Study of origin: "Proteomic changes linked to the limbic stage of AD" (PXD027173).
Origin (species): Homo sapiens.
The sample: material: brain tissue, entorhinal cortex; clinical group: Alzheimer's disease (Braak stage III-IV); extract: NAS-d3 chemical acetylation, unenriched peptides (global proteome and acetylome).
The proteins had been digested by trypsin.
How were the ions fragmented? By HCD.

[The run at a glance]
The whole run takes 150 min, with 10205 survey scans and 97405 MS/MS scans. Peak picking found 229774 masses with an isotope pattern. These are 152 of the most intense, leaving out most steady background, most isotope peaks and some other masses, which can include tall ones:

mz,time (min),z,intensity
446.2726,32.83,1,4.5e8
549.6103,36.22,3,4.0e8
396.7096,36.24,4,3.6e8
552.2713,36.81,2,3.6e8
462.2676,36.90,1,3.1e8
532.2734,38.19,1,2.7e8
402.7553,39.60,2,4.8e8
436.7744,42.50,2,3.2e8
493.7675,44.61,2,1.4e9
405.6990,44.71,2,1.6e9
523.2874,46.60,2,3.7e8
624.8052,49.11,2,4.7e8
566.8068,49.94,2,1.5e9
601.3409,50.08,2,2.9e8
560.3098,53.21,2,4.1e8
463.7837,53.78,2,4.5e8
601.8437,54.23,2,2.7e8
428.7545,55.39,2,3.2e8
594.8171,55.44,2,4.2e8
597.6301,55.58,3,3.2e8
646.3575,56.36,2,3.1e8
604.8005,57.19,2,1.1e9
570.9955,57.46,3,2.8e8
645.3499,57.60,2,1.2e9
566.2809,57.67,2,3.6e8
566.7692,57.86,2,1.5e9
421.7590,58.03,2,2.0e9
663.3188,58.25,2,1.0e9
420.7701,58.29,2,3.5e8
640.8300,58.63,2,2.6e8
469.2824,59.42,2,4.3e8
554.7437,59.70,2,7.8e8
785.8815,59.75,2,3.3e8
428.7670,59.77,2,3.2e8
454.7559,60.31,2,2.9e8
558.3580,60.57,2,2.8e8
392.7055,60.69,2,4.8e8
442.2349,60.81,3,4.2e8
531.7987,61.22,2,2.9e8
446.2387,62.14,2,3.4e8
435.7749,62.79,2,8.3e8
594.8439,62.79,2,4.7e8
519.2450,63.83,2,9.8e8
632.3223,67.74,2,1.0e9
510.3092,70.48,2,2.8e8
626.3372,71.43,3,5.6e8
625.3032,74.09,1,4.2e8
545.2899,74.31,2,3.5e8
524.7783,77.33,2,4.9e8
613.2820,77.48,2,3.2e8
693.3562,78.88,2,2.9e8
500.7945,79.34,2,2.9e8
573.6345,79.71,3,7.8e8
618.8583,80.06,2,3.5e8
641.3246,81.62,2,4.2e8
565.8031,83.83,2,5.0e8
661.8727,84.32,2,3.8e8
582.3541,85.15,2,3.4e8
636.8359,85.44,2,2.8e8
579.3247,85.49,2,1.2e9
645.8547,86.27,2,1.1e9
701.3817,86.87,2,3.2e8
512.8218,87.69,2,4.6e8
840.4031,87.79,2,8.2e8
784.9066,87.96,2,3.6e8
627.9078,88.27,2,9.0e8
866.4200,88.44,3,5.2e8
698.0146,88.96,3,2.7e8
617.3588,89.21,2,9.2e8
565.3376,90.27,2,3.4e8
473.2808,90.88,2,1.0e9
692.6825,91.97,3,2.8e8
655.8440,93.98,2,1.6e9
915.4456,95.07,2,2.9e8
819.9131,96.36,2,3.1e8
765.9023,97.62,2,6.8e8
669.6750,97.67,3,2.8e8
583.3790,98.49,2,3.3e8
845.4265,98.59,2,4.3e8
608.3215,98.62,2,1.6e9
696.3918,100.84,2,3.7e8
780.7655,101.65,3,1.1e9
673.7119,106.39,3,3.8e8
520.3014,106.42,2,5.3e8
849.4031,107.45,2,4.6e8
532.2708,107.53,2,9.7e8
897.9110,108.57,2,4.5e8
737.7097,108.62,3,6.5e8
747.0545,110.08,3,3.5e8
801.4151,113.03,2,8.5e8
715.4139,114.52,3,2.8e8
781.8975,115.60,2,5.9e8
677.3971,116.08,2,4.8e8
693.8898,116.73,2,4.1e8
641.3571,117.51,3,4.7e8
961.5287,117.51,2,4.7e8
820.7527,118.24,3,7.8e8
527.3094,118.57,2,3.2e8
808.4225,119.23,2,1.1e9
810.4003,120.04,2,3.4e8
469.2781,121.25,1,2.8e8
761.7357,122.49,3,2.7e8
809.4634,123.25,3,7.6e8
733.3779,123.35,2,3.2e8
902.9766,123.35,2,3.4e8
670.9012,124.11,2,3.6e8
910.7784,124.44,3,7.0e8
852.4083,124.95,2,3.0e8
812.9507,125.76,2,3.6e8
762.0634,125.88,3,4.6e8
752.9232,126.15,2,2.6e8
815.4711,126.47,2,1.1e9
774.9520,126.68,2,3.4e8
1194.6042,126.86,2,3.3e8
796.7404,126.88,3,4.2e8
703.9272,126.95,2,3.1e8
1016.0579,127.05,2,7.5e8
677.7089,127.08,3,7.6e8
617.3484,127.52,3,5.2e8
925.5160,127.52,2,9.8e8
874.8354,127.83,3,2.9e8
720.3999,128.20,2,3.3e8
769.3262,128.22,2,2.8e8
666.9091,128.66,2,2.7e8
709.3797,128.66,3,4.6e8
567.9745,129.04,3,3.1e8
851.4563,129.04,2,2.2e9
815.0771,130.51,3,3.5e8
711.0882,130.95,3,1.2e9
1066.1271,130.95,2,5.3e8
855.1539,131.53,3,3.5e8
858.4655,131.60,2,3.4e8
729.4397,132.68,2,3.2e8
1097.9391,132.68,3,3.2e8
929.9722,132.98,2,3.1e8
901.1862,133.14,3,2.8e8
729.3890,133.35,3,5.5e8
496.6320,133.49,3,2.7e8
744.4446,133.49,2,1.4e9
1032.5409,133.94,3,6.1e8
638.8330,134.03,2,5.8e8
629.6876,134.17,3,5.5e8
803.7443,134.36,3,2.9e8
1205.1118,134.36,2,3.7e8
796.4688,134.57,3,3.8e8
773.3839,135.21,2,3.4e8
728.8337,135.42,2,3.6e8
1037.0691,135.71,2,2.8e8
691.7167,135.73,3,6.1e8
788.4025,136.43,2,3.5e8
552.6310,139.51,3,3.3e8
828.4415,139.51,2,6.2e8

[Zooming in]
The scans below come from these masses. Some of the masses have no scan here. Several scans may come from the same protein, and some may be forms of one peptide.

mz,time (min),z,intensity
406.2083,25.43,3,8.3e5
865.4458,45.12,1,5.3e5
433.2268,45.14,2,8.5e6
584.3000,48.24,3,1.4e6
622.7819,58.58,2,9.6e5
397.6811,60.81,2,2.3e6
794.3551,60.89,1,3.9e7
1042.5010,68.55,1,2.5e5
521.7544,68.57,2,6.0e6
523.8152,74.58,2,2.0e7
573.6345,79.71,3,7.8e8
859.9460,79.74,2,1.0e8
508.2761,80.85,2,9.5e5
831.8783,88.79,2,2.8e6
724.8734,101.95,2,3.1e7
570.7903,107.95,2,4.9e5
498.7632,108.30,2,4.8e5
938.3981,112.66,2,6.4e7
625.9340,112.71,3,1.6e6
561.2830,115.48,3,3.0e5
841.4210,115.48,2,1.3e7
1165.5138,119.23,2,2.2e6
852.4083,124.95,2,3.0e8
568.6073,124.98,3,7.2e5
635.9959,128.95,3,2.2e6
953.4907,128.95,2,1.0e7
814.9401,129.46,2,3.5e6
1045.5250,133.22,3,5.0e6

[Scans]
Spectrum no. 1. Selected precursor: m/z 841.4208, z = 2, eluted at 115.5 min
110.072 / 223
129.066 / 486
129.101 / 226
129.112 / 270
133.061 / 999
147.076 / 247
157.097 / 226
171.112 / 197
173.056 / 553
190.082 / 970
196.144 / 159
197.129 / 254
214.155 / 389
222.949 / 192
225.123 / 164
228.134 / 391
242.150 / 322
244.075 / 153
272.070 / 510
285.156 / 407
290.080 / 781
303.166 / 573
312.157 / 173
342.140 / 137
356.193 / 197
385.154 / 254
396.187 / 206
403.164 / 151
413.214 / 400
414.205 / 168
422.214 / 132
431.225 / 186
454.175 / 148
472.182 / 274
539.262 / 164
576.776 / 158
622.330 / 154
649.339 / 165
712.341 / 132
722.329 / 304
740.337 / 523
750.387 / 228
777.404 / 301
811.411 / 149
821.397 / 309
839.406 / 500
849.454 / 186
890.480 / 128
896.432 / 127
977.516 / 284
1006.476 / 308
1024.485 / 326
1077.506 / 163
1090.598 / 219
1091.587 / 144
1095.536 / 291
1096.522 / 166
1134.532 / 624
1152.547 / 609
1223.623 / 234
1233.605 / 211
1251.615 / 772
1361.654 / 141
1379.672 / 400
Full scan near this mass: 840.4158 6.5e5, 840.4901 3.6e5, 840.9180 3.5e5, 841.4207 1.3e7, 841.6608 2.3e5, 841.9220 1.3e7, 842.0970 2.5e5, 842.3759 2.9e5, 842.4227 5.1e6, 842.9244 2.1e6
Assignments: [(110.072, "imm H"), (129.066, "internal AG"), (129.101, "internal VG-CO"), (133.061, "y(1)+"), (157.097, "internal VG"), (171.112, "internal IG"), (173.056, "y(2)-NH3+"), (190.082, "y(2)+"), (214.155, "internal QI-CO"), (228.134, "internal VQ"), (242.150, "internal QI"), (272.070, "b(2)-H2O+"), (285.156, "y(3)-H2O+"), (290.080, "b(2)+"), (303.166, "y(3)+"), (356.193, "internal VGQA"), (385.154, "b(3)-H2O+"), (403.164, "b(3)+"), (413.214, "y(4)-H2O+"), (422.214, "internal HVGQ"), (431.225, "y(4)+"), (472.182, "b(4)-H2O+"), (539.262, "b(10)-H2O++"), (576.776, "b(11)++"), (712.341, "a(6)+"), (722.329, "b(6)-H2O+"), (740.337, "b(6)+"), (811.411, "a(7)+"), (821.397, "b(7)-H2O+"), (839.406, "b(7)+"), (896.432, "b(8)+"), (1006.476, "b(9)-H2O+"), (1024.485, "b(9)+"), (1077.506, "b(10)-H2O+"), (1134.532, "b(11)-H2O+"), (1152.547, "b(11)+"), (1223.623, "a(12)+"), (1233.605, "b(12)-H2O+"), (1251.615, "b(12)+"), (1361.654, "b(13)-H2O+"), (1379.672, "b(13)+")]
Call: EC(cam)ISIHVGQAGVQIGN - very high, 99%
Protein: Tubulin alpha-1B chain (TUBA1B, P68363) (or a close relative)

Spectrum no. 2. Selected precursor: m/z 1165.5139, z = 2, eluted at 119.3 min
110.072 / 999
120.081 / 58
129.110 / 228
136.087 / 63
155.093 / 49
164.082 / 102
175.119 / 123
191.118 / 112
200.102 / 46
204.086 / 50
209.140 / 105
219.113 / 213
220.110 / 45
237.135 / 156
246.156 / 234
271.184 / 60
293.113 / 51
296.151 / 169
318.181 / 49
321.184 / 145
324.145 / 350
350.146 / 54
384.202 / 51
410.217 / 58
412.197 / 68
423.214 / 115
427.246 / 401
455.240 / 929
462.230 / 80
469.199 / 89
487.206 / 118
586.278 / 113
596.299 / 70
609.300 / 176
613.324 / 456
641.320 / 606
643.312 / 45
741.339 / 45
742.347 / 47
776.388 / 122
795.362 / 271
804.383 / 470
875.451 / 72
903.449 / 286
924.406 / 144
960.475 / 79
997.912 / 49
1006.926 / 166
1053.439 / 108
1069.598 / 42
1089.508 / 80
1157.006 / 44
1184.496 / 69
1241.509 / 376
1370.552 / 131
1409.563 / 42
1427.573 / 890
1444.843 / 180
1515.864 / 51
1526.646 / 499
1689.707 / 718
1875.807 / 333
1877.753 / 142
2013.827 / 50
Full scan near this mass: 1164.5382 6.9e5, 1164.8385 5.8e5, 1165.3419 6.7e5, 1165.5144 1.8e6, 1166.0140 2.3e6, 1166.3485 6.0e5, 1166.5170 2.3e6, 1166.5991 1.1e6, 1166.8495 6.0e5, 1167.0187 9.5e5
Assignments: [(110.072, "imm H"), (120.081, "imm F"), (175.119, "y(1)+"), (191.118, "a(2)+"), (209.140, "internal VH-CO"), (219.113, "b(2)+"), (237.135, "internal VH"), (246.156, "y(2)+"), (296.151, "internal HW-CO"), (318.181, "b(3)+"), (324.145, "internal HW"), (384.202, "internal FVH"), (423.214, "internal VHW"), (427.246, "a(4)+"), (455.240, "b(4)+"), (462.230, "y(4)+"), (487.206, "internal HWY"), (586.278, "internal VHWY"), (609.300, "y(5)+"), (613.324, "a(5)+"), (641.320, "b(5)+"), (776.388, "a(6)+"), (795.362, "y(7)+"), (804.383, "b(6)+"), (875.451, "a(7)+"), (903.449, "b(7)+"), (924.406, "y(8)+"), (960.475, "b(8)+"), (997.912, "y(17)-H2O++"), (1006.926, "y(17)++"), (1053.439, "y(9)+"), (1089.508, "b(9)+"), (1157.006, "parent-NH3++"), (1184.496, "y(10)+"), (1241.509, "y(11)+"), (1370.552, "y(12)+"), (1409.563, "y(13)-H2O+"), (1427.573, "y(13)+"), (1526.646, "y(14)+"), (1689.707, "y(15)+")]
Call: AFVHWYVGEGMEEGEFSEAR - very high, 99%
Protein: Tubulin alpha-1B chain (TUBA1B, P68363) (or a close relative)

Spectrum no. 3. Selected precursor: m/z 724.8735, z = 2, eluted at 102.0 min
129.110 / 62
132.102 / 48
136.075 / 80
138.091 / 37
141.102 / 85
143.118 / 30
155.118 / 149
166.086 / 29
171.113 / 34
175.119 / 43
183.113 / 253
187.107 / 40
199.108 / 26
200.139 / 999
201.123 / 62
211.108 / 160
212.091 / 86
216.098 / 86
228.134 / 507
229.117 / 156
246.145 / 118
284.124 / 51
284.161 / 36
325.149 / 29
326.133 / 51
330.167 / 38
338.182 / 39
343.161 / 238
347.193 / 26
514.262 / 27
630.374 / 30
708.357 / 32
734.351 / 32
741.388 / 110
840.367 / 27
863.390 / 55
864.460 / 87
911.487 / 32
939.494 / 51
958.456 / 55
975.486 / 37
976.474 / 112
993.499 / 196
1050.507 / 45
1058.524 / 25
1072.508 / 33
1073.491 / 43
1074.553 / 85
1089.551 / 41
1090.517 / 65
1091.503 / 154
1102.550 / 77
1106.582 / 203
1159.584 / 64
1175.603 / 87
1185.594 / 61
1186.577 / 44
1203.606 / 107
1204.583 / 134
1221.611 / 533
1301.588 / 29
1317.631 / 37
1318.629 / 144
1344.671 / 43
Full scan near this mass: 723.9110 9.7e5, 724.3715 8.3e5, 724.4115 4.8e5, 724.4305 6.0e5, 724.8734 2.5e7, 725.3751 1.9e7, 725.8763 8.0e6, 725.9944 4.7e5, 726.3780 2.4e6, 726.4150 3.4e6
Assignments: [(132.102, "y(1)+"), (136.075, "imm Y"), (171.113, "internal PT-CO"), (199.108, "internal PT"), (200.139, "a(2)+"), (211.108, "b(2)-NH3+"), (216.098, "internal TN"), (228.134, "b(2)+"), (229.117, "y(2)-NH3+"), (246.145, "y(2)+"), (325.149, "b(3)-H2O+"), (326.133, "b(3)-NH3+"), (330.167, "y(3)-NH3+"), (343.161, "b(3)+"), (347.193, "y(3)+"), (514.262, "internal DIER"), (708.357, "y(6)+"), (741.388, "b(6)+"), (864.460, "y(7)+"), (939.494, "b(8)+"), (975.486, "y(8)-H2O+"), (976.474, "y(8)-NH3+"), (993.499, "y(8)+"), (1074.553, "a(9)+"), (1089.551, "y(9)-NH3+"), (1102.550, "b(9)+"), (1106.582, "y(9)+"), (1175.603, "a(10)+"), (1185.594, "b(10)-H2O+"), (1186.577, "b(10)-NH3+"), (1203.606, "b(10)+"), (1204.583, "y(10)-NH3+"), (1221.611, "y(10)+"), (1317.631, "b(11)+")]
Call: NLDIERPTYTNL - very high, 99%
Protein: Tubulin alpha-1B chain (TUBA1B, P68363) (or a close relative)

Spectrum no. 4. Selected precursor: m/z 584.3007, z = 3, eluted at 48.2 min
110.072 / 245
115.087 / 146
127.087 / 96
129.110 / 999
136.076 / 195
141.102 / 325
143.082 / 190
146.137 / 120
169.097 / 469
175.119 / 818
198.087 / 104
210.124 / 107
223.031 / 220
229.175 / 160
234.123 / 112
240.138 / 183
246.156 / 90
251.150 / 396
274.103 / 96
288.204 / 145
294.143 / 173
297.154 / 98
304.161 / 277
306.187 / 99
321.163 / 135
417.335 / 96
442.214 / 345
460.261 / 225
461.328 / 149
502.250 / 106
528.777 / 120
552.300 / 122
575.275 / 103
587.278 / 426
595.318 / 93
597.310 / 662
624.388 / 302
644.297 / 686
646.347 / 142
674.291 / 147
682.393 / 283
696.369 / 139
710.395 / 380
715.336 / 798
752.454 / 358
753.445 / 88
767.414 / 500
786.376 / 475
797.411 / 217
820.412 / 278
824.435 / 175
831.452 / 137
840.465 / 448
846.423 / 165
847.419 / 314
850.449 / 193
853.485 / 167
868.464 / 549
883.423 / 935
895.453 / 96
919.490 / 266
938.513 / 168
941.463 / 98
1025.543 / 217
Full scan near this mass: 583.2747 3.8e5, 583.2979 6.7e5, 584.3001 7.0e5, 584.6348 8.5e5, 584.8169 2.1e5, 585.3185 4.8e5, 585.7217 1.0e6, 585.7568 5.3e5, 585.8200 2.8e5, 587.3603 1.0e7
Assignments: [(115.087, "internal AA-CO"), (141.102, "internal PA-CO"), (143.082, "internal AA"), (169.097, "internal PA"), (175.119, "y(1)+"), (294.143, "y(5)++"), (297.154, "internal PAAG"), (304.161, "y(2)+"), (442.214, "y(9)++"), (587.278, "y(5)+"), (597.310, "b(7)+"), (644.297, "y(6)+"), (710.395, "b(8)+"), (715.336, "y(7)+"), (767.414, "b(9)+"), (786.376, "y(8)+"), (840.465, "a(10)+"), (850.449, "b(10)-H2O+"), (868.464, "b(10)+"), (883.423, "y(9)+")]
Call: RGPGATGIGTPAAGPGEER - very high, 99%
Protein: Alpha-2A adrenergic receptor (ADRA2A, P08913)

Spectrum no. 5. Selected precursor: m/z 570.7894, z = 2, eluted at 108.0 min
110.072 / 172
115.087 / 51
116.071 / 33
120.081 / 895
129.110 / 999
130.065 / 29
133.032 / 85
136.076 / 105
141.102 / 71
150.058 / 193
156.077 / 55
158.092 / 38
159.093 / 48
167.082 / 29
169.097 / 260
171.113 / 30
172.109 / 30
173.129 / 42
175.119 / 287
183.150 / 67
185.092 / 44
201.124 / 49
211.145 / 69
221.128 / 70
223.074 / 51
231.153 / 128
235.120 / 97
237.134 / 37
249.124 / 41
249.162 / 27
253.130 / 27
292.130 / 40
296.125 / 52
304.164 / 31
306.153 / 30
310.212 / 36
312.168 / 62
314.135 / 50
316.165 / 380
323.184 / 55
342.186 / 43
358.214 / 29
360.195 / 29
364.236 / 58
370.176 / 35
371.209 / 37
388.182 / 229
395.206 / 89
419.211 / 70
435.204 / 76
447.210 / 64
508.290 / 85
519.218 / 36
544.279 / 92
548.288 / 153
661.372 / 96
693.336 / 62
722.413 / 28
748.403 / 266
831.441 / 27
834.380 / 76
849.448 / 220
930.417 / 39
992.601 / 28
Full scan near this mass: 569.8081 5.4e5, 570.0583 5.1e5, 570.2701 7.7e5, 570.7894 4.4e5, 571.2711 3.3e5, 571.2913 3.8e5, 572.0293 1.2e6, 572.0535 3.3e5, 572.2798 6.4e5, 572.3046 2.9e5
Assignments: [(120.081, "imm F"), (158.092, "y(1)-NH3+"), (175.119, "y(1)+"), (292.130, "b(3)+"), (304.164, "y(2)+"), (358.214, "internal LLM"), (435.204, "y(3)+"), (548.288, "y(4)+"), (661.372, "y(5)+"), (748.403, "y(6)+"), (831.441, "y(7)-H2O+"), (849.448, "y(7)+")]
Call: SGFTSLLMER - very high, 99%
Protein: Tubulin alpha-1B chain (TUBA1B, P68363) (or a close relative)

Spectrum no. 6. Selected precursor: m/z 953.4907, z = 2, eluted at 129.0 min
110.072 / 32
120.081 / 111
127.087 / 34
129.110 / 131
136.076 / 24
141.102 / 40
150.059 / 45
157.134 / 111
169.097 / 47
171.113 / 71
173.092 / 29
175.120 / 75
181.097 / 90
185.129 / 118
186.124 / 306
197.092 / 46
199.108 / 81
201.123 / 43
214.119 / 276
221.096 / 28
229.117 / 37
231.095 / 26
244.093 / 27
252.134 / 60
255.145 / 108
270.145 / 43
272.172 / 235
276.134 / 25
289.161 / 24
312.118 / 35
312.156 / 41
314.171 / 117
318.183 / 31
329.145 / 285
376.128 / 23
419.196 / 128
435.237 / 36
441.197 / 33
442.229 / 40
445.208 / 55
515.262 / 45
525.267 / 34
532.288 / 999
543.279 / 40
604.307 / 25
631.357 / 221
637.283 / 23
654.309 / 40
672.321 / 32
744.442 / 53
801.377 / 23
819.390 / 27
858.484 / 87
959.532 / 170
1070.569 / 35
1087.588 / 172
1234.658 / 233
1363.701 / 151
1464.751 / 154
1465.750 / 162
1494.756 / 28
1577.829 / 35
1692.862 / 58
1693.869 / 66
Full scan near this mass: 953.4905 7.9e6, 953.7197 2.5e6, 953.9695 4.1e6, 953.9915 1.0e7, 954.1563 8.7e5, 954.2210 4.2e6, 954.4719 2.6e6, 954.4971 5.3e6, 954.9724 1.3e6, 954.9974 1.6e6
Assignments: [(120.081, "imm F"), (136.076, "imm Y"), (175.120, "y(1)+"), (186.124, "a(2)+"), (197.092, "b(2)-NH3+"), (201.123, "internal DL-CO"), (214.119, "b(2)+"), (229.117, "internal DL"), (231.095, "internal TE"), (255.145, "y(2)-NH3+"), (272.172, "y(2)+"), (276.134, "internal FQ"), (312.118, "b(3)-NH3+"), (329.145, "b(3)+"), (435.237, "y(3)+"), (442.229, "b(4)+"), (515.262, "y(4)-NH3+"), (525.267, "b(5)-H2O+"), (532.288, "y(4)+"), (543.279, "b(5)+"), (631.357, "y(5)+"), (654.309, "b(6)-H2O+"), (672.321, "b(6)+"), (744.442, "y(6)+"), (801.377, "b(7)-H2O+"), (819.390, "b(7)+"), (858.484, "y(7)+"), (959.532, "y(8)+"), (1070.569, "y(9)-NH3+"), (1087.588, "y(9)+"), (1234.658, "y(10)+"), (1363.701, "y(11)+"), (1464.751, "y(12)+"), (1465.750, "y(12)+ isotope"), (1577.829, "y(13)+"), (1692.862, "y(14)+"), (1693.869, "y(14)+ isotope")]
Call: NVDLTEFQTNLVPYPR - very high, 99%
Protein: Tubulin alpha-1B chain (TUBA1B, P68363) (or a close relative)

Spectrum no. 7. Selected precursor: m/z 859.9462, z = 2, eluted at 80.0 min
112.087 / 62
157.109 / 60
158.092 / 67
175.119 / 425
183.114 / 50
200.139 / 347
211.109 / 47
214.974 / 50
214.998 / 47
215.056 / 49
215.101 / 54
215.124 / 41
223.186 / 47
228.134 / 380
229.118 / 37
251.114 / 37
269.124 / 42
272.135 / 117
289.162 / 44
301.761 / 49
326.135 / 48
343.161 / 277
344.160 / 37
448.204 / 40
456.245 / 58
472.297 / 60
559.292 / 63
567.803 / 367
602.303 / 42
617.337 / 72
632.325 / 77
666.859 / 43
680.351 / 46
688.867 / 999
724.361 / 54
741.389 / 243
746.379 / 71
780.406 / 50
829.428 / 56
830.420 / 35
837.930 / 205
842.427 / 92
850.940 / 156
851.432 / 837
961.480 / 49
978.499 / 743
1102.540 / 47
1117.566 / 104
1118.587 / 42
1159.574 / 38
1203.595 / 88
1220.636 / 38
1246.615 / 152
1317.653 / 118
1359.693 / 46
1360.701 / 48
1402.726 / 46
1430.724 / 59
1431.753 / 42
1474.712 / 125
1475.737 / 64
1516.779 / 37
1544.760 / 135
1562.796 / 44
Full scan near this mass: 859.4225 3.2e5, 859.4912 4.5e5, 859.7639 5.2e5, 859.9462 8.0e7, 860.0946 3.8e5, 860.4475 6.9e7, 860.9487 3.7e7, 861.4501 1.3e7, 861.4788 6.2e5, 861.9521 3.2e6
Relative to scan 3, the neutral mass is about 270.15 Da heavier. Shared peaks include that scan's b(2)+, b(3)+, b(6)+, b(10)+ and b(11)+. Moved by the same mass: scan 3's y(3)+ to 617.337 (y(5)+ here), y(6)+ to 978.499 (y(8)+ here).
Assignments: [(112.087, "imm R-NH3"), (157.109, "y(1)-H2O+"), (158.092, "y(1)-NH3+"), (175.119, "y(1)+"), (200.139, "a(2)+"), (211.109, "b(2)-NH3+"), (228.134, "b(2)+"), (229.118, "internal LD"), (272.135, "y(2)-NH3+"), (289.162, "y(2)+"), (326.135, "b(3)-NH3+"), (343.161, "b(3)+"), (456.245, "b(4)+"), (559.292, "y(9)-NH3++"), (567.803, "y(9)++"), (602.303, "b(10)++"), (617.337, "y(5)+"), (632.325, "y(10)++"), (680.351, "y(11)-NH3++"), (688.867, "y(11)++"), (724.361, "b(6)-NH3+"), (741.389, "b(6)+"), (746.379, "y(12)++"), (780.406, "y(6)+"), (850.940, "parent-H2O++"), (851.432, "parent-NH3++"), (961.480, "y(8)-NH3+"), (978.499, "y(8)+"), (1117.566, "y(9)-NH3+"), (1203.595, "b(10)+"), (1246.615, "y(10)-NH3+"), (1317.653, "b(11)+"), (1359.693, "y(11)-NH3+"), (1360.701, "y(11)-NH3+ isotope"), (1402.726, "a(12)+"), (1430.724, "b(12)+"), (1516.779, "a(13)+"), (1544.760, "b(13)+")]
Call: NLDIERPTYTNLNR - very high, 99%
Protein: Tubulin alpha-1B chain (TUBA1B, P68363) (or a close relative)

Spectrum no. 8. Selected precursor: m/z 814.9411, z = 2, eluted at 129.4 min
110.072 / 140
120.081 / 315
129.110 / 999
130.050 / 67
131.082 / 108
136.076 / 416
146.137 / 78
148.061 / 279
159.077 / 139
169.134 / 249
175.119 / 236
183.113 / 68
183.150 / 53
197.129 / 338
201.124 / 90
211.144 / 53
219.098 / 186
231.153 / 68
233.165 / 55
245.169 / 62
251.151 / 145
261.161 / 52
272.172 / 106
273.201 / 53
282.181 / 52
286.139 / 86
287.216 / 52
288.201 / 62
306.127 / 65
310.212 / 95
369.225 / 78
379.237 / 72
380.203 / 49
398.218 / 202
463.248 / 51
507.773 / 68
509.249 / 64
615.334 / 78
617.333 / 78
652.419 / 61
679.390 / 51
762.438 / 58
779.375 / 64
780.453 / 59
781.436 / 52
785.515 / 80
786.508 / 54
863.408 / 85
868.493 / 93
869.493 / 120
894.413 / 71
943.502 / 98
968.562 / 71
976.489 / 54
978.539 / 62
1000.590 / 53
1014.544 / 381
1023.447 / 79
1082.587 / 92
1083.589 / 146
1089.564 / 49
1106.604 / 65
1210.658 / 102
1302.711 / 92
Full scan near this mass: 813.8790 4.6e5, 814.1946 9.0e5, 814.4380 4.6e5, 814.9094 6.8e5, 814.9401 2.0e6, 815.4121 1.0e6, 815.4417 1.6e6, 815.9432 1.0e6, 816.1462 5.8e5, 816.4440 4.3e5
Assignments: [(110.072, "imm H"), (120.081, "imm F"), (130.050, "y(1)-H2O+"), (136.076, "imm Y"), (148.061, "y(1)+"), (219.098, "y(2)+"), (251.151, "b(2)+"), (282.181, "internal PLA"), (306.127, "y(3)+"), (310.212, "internal PVI"), (380.203, "b(3)-H2O+"), (398.218, "b(3)+"), (463.248, "b(8)-H2O++"), (507.773, "b(9)++"), (615.334, "y(6)+"), (617.333, "internal PLATYA"), (679.390, "b(6)+"), (762.438, "b(7)-H2O+"), (943.502, "b(8)+"), (1014.544, "b(9)+"), (1210.658, "b(11)+")]
Call: IHFPLATYAPVISAE - very high, 99%
Protein: Tubulin alpha-1B chain (TUBA1B, P68363) (or a close relative)

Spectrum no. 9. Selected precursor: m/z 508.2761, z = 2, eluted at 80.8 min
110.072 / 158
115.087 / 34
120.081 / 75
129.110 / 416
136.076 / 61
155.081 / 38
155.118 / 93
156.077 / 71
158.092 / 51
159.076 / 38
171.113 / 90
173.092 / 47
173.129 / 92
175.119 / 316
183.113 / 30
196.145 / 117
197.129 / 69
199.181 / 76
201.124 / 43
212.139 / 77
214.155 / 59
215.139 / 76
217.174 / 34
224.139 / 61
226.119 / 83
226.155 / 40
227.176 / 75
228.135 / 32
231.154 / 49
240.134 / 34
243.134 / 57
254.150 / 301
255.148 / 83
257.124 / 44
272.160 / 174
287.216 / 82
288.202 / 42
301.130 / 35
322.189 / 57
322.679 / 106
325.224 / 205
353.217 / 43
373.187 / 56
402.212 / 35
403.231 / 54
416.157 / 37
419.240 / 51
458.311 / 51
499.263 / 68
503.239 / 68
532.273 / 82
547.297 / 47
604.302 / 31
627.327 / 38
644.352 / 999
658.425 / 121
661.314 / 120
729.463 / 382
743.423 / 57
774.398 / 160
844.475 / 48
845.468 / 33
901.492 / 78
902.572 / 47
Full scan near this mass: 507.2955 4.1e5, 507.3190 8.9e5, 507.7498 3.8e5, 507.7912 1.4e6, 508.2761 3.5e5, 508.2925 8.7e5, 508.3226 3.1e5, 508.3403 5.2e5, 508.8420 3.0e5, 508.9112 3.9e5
Assignments: [(158.092, "y(1)-NH3+"), (175.119, "y(1)+"), (214.155, "a(2)+"), (224.139, "b(2)-H2O+"), (403.231, "y(3)+"), (499.263, "parent-H2O++"), (532.273, "y(4)+"), (661.314, "y(5)+"), (774.398, "y(6)+")]
Call: QLLEELDR - very high, 99%
Protein: Glutamate receptor 4 (GRIA4, P48058)
Likely also present: LGTVPQFPR/2 at m/z 507.79, with b(2)+ 171.113, b(3)+ 272.160, y(3)+ 419.240, y(4)+ 547.297, y(5)+ 644.352, y(6)+ 743.423, y(8)+ 901.492

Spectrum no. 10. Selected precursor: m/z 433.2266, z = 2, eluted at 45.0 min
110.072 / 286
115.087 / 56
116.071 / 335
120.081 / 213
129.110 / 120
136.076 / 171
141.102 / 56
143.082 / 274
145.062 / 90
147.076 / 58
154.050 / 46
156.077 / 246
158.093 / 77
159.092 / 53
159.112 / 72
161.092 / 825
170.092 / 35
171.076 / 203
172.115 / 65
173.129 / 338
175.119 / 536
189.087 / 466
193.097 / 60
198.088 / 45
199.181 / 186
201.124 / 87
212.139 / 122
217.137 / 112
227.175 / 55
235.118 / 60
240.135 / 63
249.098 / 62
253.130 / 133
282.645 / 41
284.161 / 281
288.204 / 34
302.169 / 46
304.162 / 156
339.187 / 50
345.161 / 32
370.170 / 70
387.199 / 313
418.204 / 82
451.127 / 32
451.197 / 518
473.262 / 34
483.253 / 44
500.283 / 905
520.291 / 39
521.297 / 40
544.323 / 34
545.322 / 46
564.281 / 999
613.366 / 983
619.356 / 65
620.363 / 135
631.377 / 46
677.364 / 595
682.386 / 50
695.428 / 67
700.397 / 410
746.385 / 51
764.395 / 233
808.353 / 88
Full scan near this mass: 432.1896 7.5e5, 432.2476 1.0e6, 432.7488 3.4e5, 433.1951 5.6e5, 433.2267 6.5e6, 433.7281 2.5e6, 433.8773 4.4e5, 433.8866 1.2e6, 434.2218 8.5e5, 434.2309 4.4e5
Assignments: [(158.093, "y(1)-NH3+"), (161.092, "a(2)+"), (171.076, "b(2)-H2O+"), (173.129, "internal SL-CO"), (175.119, "y(1)+"), (189.087, "b(2)+"), (199.181, "internal LL-CO"), (201.124, "internal SL"), (227.175, "internal LL"), (282.645, "y(4)++"), (284.161, "b(3)-H2O+"), (302.169, "b(3)+"), (304.162, "y(2)+"), (339.187, "y(5)++"), (387.199, "y(3)-CH4SO+"), (451.197, "y(3)+"), (500.283, "y(4)-CH4SO+"), (564.281, "y(4)+"), (613.366, "y(5)-CH4SO+"), (677.364, "y(5)+"), (700.397, "y(6)-CH4SO+"), (746.385, "y(6)-H2O+"), (764.395, "y(6)+")]
Call: TSLLM(ox)ER - very high, 99%
Protein: Tubulin alpha-1B chain (TUBA1B, P68363) (or a close relative)

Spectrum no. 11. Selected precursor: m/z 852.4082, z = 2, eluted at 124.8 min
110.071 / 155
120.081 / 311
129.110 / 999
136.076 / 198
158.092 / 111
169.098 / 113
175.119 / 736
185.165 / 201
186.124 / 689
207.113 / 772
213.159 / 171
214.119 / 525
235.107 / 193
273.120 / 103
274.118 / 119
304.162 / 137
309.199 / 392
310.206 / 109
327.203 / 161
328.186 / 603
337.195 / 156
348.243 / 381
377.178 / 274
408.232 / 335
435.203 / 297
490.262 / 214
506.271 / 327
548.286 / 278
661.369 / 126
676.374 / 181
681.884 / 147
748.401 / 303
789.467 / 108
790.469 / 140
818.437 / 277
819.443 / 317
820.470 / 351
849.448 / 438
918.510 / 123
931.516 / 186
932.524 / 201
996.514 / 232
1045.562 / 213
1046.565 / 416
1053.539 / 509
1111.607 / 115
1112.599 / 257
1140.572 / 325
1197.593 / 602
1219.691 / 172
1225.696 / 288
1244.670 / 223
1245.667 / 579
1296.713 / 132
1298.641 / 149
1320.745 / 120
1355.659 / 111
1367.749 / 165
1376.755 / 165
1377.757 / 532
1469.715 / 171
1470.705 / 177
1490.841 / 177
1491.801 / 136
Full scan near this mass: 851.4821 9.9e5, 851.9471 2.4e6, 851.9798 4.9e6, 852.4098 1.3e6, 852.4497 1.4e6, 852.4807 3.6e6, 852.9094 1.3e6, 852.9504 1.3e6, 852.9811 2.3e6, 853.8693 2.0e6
Compared with scan 5, the neutral mass is about 563.24 Da heavier. Recurring here: that scan's y(1)+, y(2)+, y(3)+, y(4)+, y(5)+, y(6)+ and y(7)+.
Assignments: [(120.081, "imm F"), (158.092, "y(1)-NH3+"), (175.119, "y(1)+"), (207.113, "a(2)+"), (235.107, "b(2)+"), (273.120, "internal GGGT"), (274.118, "b(3)-H2O+"), (304.162, "y(2)+"), (435.203, "y(3)+"), (548.286, "y(4)+"), (661.369, "y(5)+"), (748.401, "y(6)+"), (849.448, "y(7)+"), (996.514, "y(8)+"), (1053.539, "y(9)+"), (1140.572, "y(10)+"), (1197.593, "y(11)+"), (1298.641, "y(12)+"), (1355.659, "y(13)+"), (1469.715, "y(15)+")]
Call: SFGGGTGSGFTSLLMER - very high, 99%
Protein: Tubulin alpha-1B chain (TUBA1B, P68363) (or a close relative)

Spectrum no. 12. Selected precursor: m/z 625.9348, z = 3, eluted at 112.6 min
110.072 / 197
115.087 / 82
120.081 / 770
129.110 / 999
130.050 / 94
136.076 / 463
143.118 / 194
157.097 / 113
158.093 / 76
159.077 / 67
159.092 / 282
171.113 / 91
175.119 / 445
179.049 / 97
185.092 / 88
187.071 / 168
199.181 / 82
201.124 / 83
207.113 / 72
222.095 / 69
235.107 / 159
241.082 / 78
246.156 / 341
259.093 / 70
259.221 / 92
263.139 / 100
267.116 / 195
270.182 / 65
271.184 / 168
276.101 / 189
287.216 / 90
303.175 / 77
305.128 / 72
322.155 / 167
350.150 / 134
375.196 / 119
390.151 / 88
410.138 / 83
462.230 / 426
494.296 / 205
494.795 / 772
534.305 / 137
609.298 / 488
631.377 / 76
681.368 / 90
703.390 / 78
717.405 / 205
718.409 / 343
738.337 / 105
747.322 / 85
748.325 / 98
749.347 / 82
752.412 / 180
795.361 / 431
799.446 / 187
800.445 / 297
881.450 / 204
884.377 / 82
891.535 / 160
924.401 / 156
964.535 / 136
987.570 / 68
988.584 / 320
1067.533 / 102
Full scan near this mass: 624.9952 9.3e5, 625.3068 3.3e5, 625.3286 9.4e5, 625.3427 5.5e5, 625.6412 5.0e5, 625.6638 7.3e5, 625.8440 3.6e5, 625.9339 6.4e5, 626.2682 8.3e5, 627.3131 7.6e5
Compared with scan 2, the neutral mass is about 454.23 Da lighter. The peaks in common include that scan's y(1)+, y(2)+, y(4)+, y(5)+, y(7)+ and y(8)+. Shifted by that mass: that scan's b(6)+ to 350.150 (b(2)+ here).
Assignments: [(120.081, "imm F"), (136.076, "imm Y"), (158.093, "y(1)-NH3+"), (159.092, "imm W"), (175.119, "y(1)+"), (246.156, "y(2)+"), (322.155, "a(2)+"), (350.150, "b(2)+"), (375.196, "y(3)+"), (462.230, "y(4)+"), (609.298, "y(5)+"), (738.337, "y(6)+"), (795.361, "y(7)+"), (924.401, "y(8)+")]
Call: WYVGEGMEEGEFSEAR - very high, 99%
Protein: Tubulin alpha-1B chain (TUBA1B, P68363) (or a close relative)

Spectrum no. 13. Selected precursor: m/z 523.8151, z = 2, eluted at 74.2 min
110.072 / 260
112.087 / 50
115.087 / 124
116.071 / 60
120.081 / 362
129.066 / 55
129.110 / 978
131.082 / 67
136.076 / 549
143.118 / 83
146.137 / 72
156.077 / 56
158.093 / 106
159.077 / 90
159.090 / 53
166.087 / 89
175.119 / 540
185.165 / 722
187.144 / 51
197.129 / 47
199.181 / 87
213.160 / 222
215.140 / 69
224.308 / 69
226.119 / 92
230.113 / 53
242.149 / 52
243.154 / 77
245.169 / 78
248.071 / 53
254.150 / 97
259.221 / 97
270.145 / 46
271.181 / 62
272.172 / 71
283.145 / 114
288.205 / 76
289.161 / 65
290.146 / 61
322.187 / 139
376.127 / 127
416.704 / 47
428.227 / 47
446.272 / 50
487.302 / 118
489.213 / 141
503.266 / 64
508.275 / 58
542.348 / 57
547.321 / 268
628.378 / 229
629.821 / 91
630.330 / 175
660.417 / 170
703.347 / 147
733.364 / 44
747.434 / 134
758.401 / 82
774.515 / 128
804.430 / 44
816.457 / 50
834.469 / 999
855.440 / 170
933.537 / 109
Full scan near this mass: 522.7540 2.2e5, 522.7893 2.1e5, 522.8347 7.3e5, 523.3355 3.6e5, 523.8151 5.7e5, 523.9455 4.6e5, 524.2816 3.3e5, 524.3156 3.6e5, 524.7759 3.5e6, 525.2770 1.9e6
Assignments: [(112.087, "imm R-NH3"), (158.093, "y(1)-NH3+"), (175.119, "y(1)+"), (185.165, "a(2)+"), (213.160, "b(2)+"), (288.205, "y(2)+"), (446.272, "y(4)+"), (547.321, "y(5)+"), (747.434, "y(7)+"), (816.457, "y(8)-H2O+"), (834.469, "y(8)+"), (933.537, "y(9)+")]
Call: IVSSITASLR - very high, 99%
Protein: Tubulin alpha-1B chain (TUBA1B, P68363) (or a close relative)

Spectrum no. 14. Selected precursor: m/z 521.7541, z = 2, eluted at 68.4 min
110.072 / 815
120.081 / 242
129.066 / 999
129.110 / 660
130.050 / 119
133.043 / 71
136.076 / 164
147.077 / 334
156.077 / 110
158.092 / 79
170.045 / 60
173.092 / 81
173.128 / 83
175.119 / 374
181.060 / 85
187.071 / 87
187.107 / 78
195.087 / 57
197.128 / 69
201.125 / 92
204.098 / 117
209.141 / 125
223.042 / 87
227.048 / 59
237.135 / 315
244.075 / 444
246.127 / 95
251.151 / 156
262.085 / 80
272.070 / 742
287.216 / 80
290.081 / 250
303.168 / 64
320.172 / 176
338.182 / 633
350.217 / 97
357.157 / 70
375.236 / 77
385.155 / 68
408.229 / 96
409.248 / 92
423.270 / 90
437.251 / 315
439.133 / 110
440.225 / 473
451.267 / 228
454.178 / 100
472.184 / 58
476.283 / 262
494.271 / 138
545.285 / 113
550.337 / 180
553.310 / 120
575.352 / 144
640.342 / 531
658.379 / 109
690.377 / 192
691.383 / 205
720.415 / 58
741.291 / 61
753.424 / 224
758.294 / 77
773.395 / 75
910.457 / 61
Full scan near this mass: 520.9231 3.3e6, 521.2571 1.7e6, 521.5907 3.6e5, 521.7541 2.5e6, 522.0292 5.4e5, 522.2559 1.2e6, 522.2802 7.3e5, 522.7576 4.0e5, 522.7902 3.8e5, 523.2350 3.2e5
Assignments: [(110.072, "imm H"), (129.066, "y(1)-H2O+"), (130.050, "y(1)-NH3+"), (133.043, "imm C(cam)"), (147.077, "y(1)+"), (187.071, "y(2)-NH3+"), (204.098, "y(2)+"), (262.085, "a(2)+"), (272.070, "b(2)-H2O+"), (290.081, "b(2)+"), (303.168, "y(3)+"), (320.172, "internal SIH-H2O"), (338.182, "internal SIH"), (350.217, "internal IHV"), (385.155, "b(3)-H2O+"), (437.251, "internal SIHV"), (440.225, "y(4)+"), (451.267, "internal ISIH"), (472.184, "b(4)-H2O+"), (553.310, "y(5)+"), (640.342, "y(6)+"), (753.424, "y(7)+")]
Call: EC(cam)ISIHVGQ - very high, 99%
Protein: Tubulin alpha-1B chain (TUBA1B, P68363) (or a close relative)

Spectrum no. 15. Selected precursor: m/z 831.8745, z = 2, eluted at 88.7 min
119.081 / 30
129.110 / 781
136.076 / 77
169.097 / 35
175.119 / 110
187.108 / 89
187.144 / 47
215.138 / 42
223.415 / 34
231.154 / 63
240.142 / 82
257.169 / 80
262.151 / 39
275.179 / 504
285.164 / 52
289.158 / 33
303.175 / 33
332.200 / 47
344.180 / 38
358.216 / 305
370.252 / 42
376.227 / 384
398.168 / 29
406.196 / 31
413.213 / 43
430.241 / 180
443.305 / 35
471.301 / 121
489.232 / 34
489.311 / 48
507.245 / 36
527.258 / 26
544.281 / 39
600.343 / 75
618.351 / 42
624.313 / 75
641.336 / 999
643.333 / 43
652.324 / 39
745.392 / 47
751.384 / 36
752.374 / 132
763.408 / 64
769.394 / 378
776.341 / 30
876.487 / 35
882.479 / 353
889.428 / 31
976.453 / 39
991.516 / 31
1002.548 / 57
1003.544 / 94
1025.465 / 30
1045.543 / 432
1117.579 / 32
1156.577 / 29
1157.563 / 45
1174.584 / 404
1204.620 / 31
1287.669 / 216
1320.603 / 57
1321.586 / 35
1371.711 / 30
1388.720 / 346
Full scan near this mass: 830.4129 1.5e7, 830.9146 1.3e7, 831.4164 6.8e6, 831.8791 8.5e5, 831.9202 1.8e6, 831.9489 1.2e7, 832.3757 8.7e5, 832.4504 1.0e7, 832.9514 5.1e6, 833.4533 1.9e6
Assignments: [(175.119, "y(1)+"), (187.108, "a(2)+"), (776.341, "y(6)+"), (889.428, "y(7)+"), (976.453, "y(8)+"), (1320.603, "y(12)+")]
Call: DVQGTDASLDEELDR - very low, 30%
Protein: Stomatin-like protein 2, mitochondrial (STOML2, Q9UJZ1), if the peptide is right

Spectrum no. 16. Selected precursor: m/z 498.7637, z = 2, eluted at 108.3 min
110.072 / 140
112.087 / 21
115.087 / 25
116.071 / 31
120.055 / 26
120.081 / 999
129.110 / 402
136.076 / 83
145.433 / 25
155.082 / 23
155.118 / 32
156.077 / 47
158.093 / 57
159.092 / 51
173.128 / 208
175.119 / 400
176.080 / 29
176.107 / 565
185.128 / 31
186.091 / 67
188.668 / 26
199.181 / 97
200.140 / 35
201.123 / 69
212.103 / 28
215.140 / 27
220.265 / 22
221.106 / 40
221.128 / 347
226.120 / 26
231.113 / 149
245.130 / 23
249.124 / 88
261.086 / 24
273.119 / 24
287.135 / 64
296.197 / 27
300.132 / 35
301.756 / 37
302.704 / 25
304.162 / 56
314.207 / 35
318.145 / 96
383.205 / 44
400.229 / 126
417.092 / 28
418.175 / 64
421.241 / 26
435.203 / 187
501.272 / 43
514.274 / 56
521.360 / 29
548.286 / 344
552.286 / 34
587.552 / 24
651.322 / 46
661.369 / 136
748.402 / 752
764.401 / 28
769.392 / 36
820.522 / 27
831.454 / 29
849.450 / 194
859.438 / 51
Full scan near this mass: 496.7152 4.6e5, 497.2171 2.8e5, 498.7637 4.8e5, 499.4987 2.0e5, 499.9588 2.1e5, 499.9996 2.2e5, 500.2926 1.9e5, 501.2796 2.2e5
Against scan 5, the neutral mass is about 144.05 Da lighter. Shared peaks include scan 5's y(1)+, y(2)+, y(3)+, y(4)+, y(5)+, y(6)+ and y(7)+.
Assignments: [(112.087, "imm R-NH3"), (120.081, "imm F"), (158.093, "y(1)-NH3+"), (173.128, "internal SL-CO"), (175.119, "y(1)+"), (201.123, "internal SL"), (221.128, "a(2)+"), (231.113, "b(2)-H2O+"), (245.130, "internal LM"), (249.124, "b(2)+"), (287.135, "y(2)-NH3+"), (296.197, "internal SLL-H2O"), (304.162, "y(2)+"), (314.207, "internal SLL"), (318.145, "b(3)-H2O+"), (418.175, "y(3)-NH3+"), (435.203, "y(3)+"), (548.286, "y(4)+"), (661.369, "y(5)+"), (748.402, "y(6)+"), (849.450, "y(7)+")]
Call: FTSLLMER - very high, 99%
Protein: Tubulin alpha-1B chain (TUBA1B, P68363) (or a close relative)

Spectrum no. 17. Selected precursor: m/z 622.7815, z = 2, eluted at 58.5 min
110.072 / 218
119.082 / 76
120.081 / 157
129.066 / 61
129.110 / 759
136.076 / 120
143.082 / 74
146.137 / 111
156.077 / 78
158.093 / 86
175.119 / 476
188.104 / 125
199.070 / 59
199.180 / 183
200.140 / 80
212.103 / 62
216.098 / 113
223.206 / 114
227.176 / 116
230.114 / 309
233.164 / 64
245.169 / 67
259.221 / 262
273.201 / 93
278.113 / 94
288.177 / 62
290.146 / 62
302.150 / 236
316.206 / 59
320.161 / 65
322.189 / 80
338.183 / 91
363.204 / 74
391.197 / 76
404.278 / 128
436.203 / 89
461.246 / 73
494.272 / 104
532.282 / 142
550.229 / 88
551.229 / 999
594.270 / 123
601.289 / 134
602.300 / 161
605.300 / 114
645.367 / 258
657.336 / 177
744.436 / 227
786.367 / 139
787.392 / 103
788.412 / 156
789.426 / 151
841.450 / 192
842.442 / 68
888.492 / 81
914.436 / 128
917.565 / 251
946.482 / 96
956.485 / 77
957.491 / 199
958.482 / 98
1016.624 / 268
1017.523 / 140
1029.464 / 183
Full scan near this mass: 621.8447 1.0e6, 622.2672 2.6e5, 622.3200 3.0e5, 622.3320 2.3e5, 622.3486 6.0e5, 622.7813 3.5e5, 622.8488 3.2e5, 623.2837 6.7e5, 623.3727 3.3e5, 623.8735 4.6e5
Assignments: [(120.081, "imm F"), (136.076, "imm Y"), (158.093, "y(1)-NH3+"), (175.119, "y(1)+"), (188.104, "a(2)+"), (199.070, "b(2)-NH3+"), (216.098, "b(2)+"), (302.150, "internal TAF-H2O"), (320.161, "internal TAF"), (322.189, "y(2)+"), (494.272, "y(4)+"), (657.336, "y(5)+"), (914.436, "y(7)+"), (1029.464, "y(8)+")]
Call: NTDQEYTAFR - very high, 99%
Protein: Glutamate receptor 4 (GRIA4, P48058)

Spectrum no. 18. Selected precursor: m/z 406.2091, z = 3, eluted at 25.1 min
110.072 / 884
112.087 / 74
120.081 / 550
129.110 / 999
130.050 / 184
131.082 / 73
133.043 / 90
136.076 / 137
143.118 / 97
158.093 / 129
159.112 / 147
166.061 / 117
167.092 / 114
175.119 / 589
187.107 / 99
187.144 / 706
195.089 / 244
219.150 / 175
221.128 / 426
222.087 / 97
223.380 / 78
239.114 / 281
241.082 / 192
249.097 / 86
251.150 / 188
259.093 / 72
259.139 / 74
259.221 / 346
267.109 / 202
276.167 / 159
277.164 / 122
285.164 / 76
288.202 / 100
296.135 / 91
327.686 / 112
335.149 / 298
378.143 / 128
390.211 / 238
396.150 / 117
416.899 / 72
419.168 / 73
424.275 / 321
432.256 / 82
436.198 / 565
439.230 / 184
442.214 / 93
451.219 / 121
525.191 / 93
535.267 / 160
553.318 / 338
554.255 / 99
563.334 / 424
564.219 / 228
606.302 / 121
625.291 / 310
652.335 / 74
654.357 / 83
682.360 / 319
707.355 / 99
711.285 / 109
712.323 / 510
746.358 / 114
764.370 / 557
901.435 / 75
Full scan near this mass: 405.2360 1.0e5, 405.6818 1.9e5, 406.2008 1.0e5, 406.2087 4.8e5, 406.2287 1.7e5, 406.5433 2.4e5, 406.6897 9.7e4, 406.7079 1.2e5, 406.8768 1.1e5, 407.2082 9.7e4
Assignments: [(110.072, "imm H"), (112.087, "imm R-NH3"), (133.043, "imm C(cam)"), (158.093, "y(1)-NH3+"), (175.119, "y(1)+"), (187.144, "a(2)+"), (259.139, "y(2)-NH3+"), (276.167, "y(2)+"), (296.135, "internal THG"), (419.168, "y(3)-NH3+"), (436.198, "y(3)+"), (442.214, "y(8)-H2O++"), (451.219, "y(8)++"), (535.267, "y(4)+"), (606.302, "y(5)+"), (654.357, "a(7)+"), (682.360, "b(7)+"), (707.355, "y(6)+"), (746.358, "y(7)-H2O+"), (764.370, "y(7)+"), (901.435, "y(8)+")]
Call: TLTHGTAVC(cam)TR - very high, 99%
Protein: Fatty acid-binding protein, heart (FABP3, P05413)

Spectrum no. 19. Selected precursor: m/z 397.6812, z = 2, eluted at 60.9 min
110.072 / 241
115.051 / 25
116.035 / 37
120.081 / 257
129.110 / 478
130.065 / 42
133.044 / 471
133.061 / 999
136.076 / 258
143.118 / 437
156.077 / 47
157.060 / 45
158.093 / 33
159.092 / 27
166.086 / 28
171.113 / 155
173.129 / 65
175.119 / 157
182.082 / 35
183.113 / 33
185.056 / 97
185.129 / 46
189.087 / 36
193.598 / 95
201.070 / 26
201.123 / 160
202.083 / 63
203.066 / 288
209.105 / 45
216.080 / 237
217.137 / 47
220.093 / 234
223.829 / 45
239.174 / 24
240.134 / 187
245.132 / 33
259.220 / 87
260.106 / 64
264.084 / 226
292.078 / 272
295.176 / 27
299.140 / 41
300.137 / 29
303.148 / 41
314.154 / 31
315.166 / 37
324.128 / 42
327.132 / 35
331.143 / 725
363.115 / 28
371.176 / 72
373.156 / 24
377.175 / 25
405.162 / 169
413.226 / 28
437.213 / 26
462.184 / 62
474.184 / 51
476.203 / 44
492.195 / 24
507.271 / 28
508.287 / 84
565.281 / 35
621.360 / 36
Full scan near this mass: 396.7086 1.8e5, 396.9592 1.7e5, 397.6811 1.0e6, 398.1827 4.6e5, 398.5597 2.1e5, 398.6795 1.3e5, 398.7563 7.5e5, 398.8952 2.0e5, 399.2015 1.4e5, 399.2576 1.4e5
Assignments: [(115.051, "y(1)-H2O+"), (116.035, "y(1)-NH3+"), (133.044, "imm C(cam)"), (133.061, "y(1)+"), (143.118, "a(2)+"), (171.113, "b(2)+"), (202.083, "y(2)-H2O+"), (203.066, "y(2)-NH3+"), (220.093, "y(2)+"), (303.148, "a(3)+"), (315.166, "y(3)-H2O+"), (331.143, "b(3)+"), (405.162, "internal C(cam)ML"), (462.184, "b(4)+"), (492.195, "internal C(cam)MLS")]
Call: AVC(cam)MLSN - high, 95%
Protein: Tubulin alpha-1B chain (TUBA1B, P68363) (or a close relative)

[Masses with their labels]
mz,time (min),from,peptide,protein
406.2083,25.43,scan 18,TLTHGTAVC(cam)TR,FABP3
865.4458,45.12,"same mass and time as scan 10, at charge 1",TSLLM(ox)ER,TUBA1B (or a close relative)
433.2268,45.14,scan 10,TSLLM(ox)ER,TUBA1B (or a close relative)
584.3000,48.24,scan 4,RGPGATGIGTPAAGPGEER,ADRA2A
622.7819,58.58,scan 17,NTDQEYTAFR,GRIA4
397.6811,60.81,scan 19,AVC(cam)MLSN,TUBA1B (or a close relative)
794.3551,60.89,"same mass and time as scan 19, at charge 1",AVC(cam)MLSN,TUBA1B (or a close relative)
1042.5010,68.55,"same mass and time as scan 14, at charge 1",EC(cam)ISIHVGQ,TUBA1B (or a close relative)
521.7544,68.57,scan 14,EC(cam)ISIHVGQ,TUBA1B (or a close relative)
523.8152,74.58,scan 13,IVSSITASLR,TUBA1B (or a close relative)
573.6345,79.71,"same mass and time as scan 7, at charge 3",NLDIERPTYTNLNR,TUBA1B (or a close relative)
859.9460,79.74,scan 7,NLDIERPTYTNLNR,TUBA1B (or a close relative)
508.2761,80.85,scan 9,QLLEELDR,GRIA4
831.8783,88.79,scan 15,DVQGTDASLDEELDR (only a guess),"STOML2, if the peptide is right"
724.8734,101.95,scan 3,NLDIERPTYTNL,TUBA1B (or a close relative)
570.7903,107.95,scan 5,SGFTSLLMER,TUBA1B (or a close relative)
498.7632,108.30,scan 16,FTSLLMER,TUBA1B (or a close relative)
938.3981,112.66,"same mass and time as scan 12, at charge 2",WYVGEGMEEGEFSEAR,TUBA1B (or a close relative)
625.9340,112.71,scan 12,WYVGEGMEEGEFSEAR,TUBA1B (or a close relative)
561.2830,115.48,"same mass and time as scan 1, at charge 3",EC(cam)ISIHVGQAGVQIGN,TUBA1B (or a close relative)
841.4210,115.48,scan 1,EC(cam)ISIHVGQAGVQIGN,TUBA1B (or a close relative)
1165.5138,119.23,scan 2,AFVHWYVGEGMEEGEFSEAR,TUBA1B (or a close relative)
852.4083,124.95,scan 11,SFGGGTGSGFTSLLMER,TUBA1B (or a close relative)
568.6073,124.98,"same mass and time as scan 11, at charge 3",SFGGGTGSGFTSLLMER,TUBA1B (or a close relative)
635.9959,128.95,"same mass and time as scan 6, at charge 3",NVDLTEFQTNLVPYPR,TUBA1B (or a close relative)
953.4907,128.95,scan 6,NVDLTEFQTNLVPYPR,TUBA1B (or a close relative)
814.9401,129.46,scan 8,IHFPLATYAPVISAE,TUBA1B (or a close relative)
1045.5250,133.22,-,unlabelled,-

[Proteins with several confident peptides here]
- Scans 1, 2, 3, 5, 6, 7, 8, 10, 11, 12, 13, 14, 16 and 19: 14 peptides of Tubulin alpha-1B chain (TUBA1B, P68363). These scans cover residues 3-18, 140-156, 216-229, 234-243, 249-279, 374-380 and 403-422 of its 451 residues. Each could also come from a close relative.
- Scans 9 and 17: 2 peptides of Glutamate receptor 4 (GRIA4, P48058). These scans cover residues 36-45 and 196-203 of its 902 residues.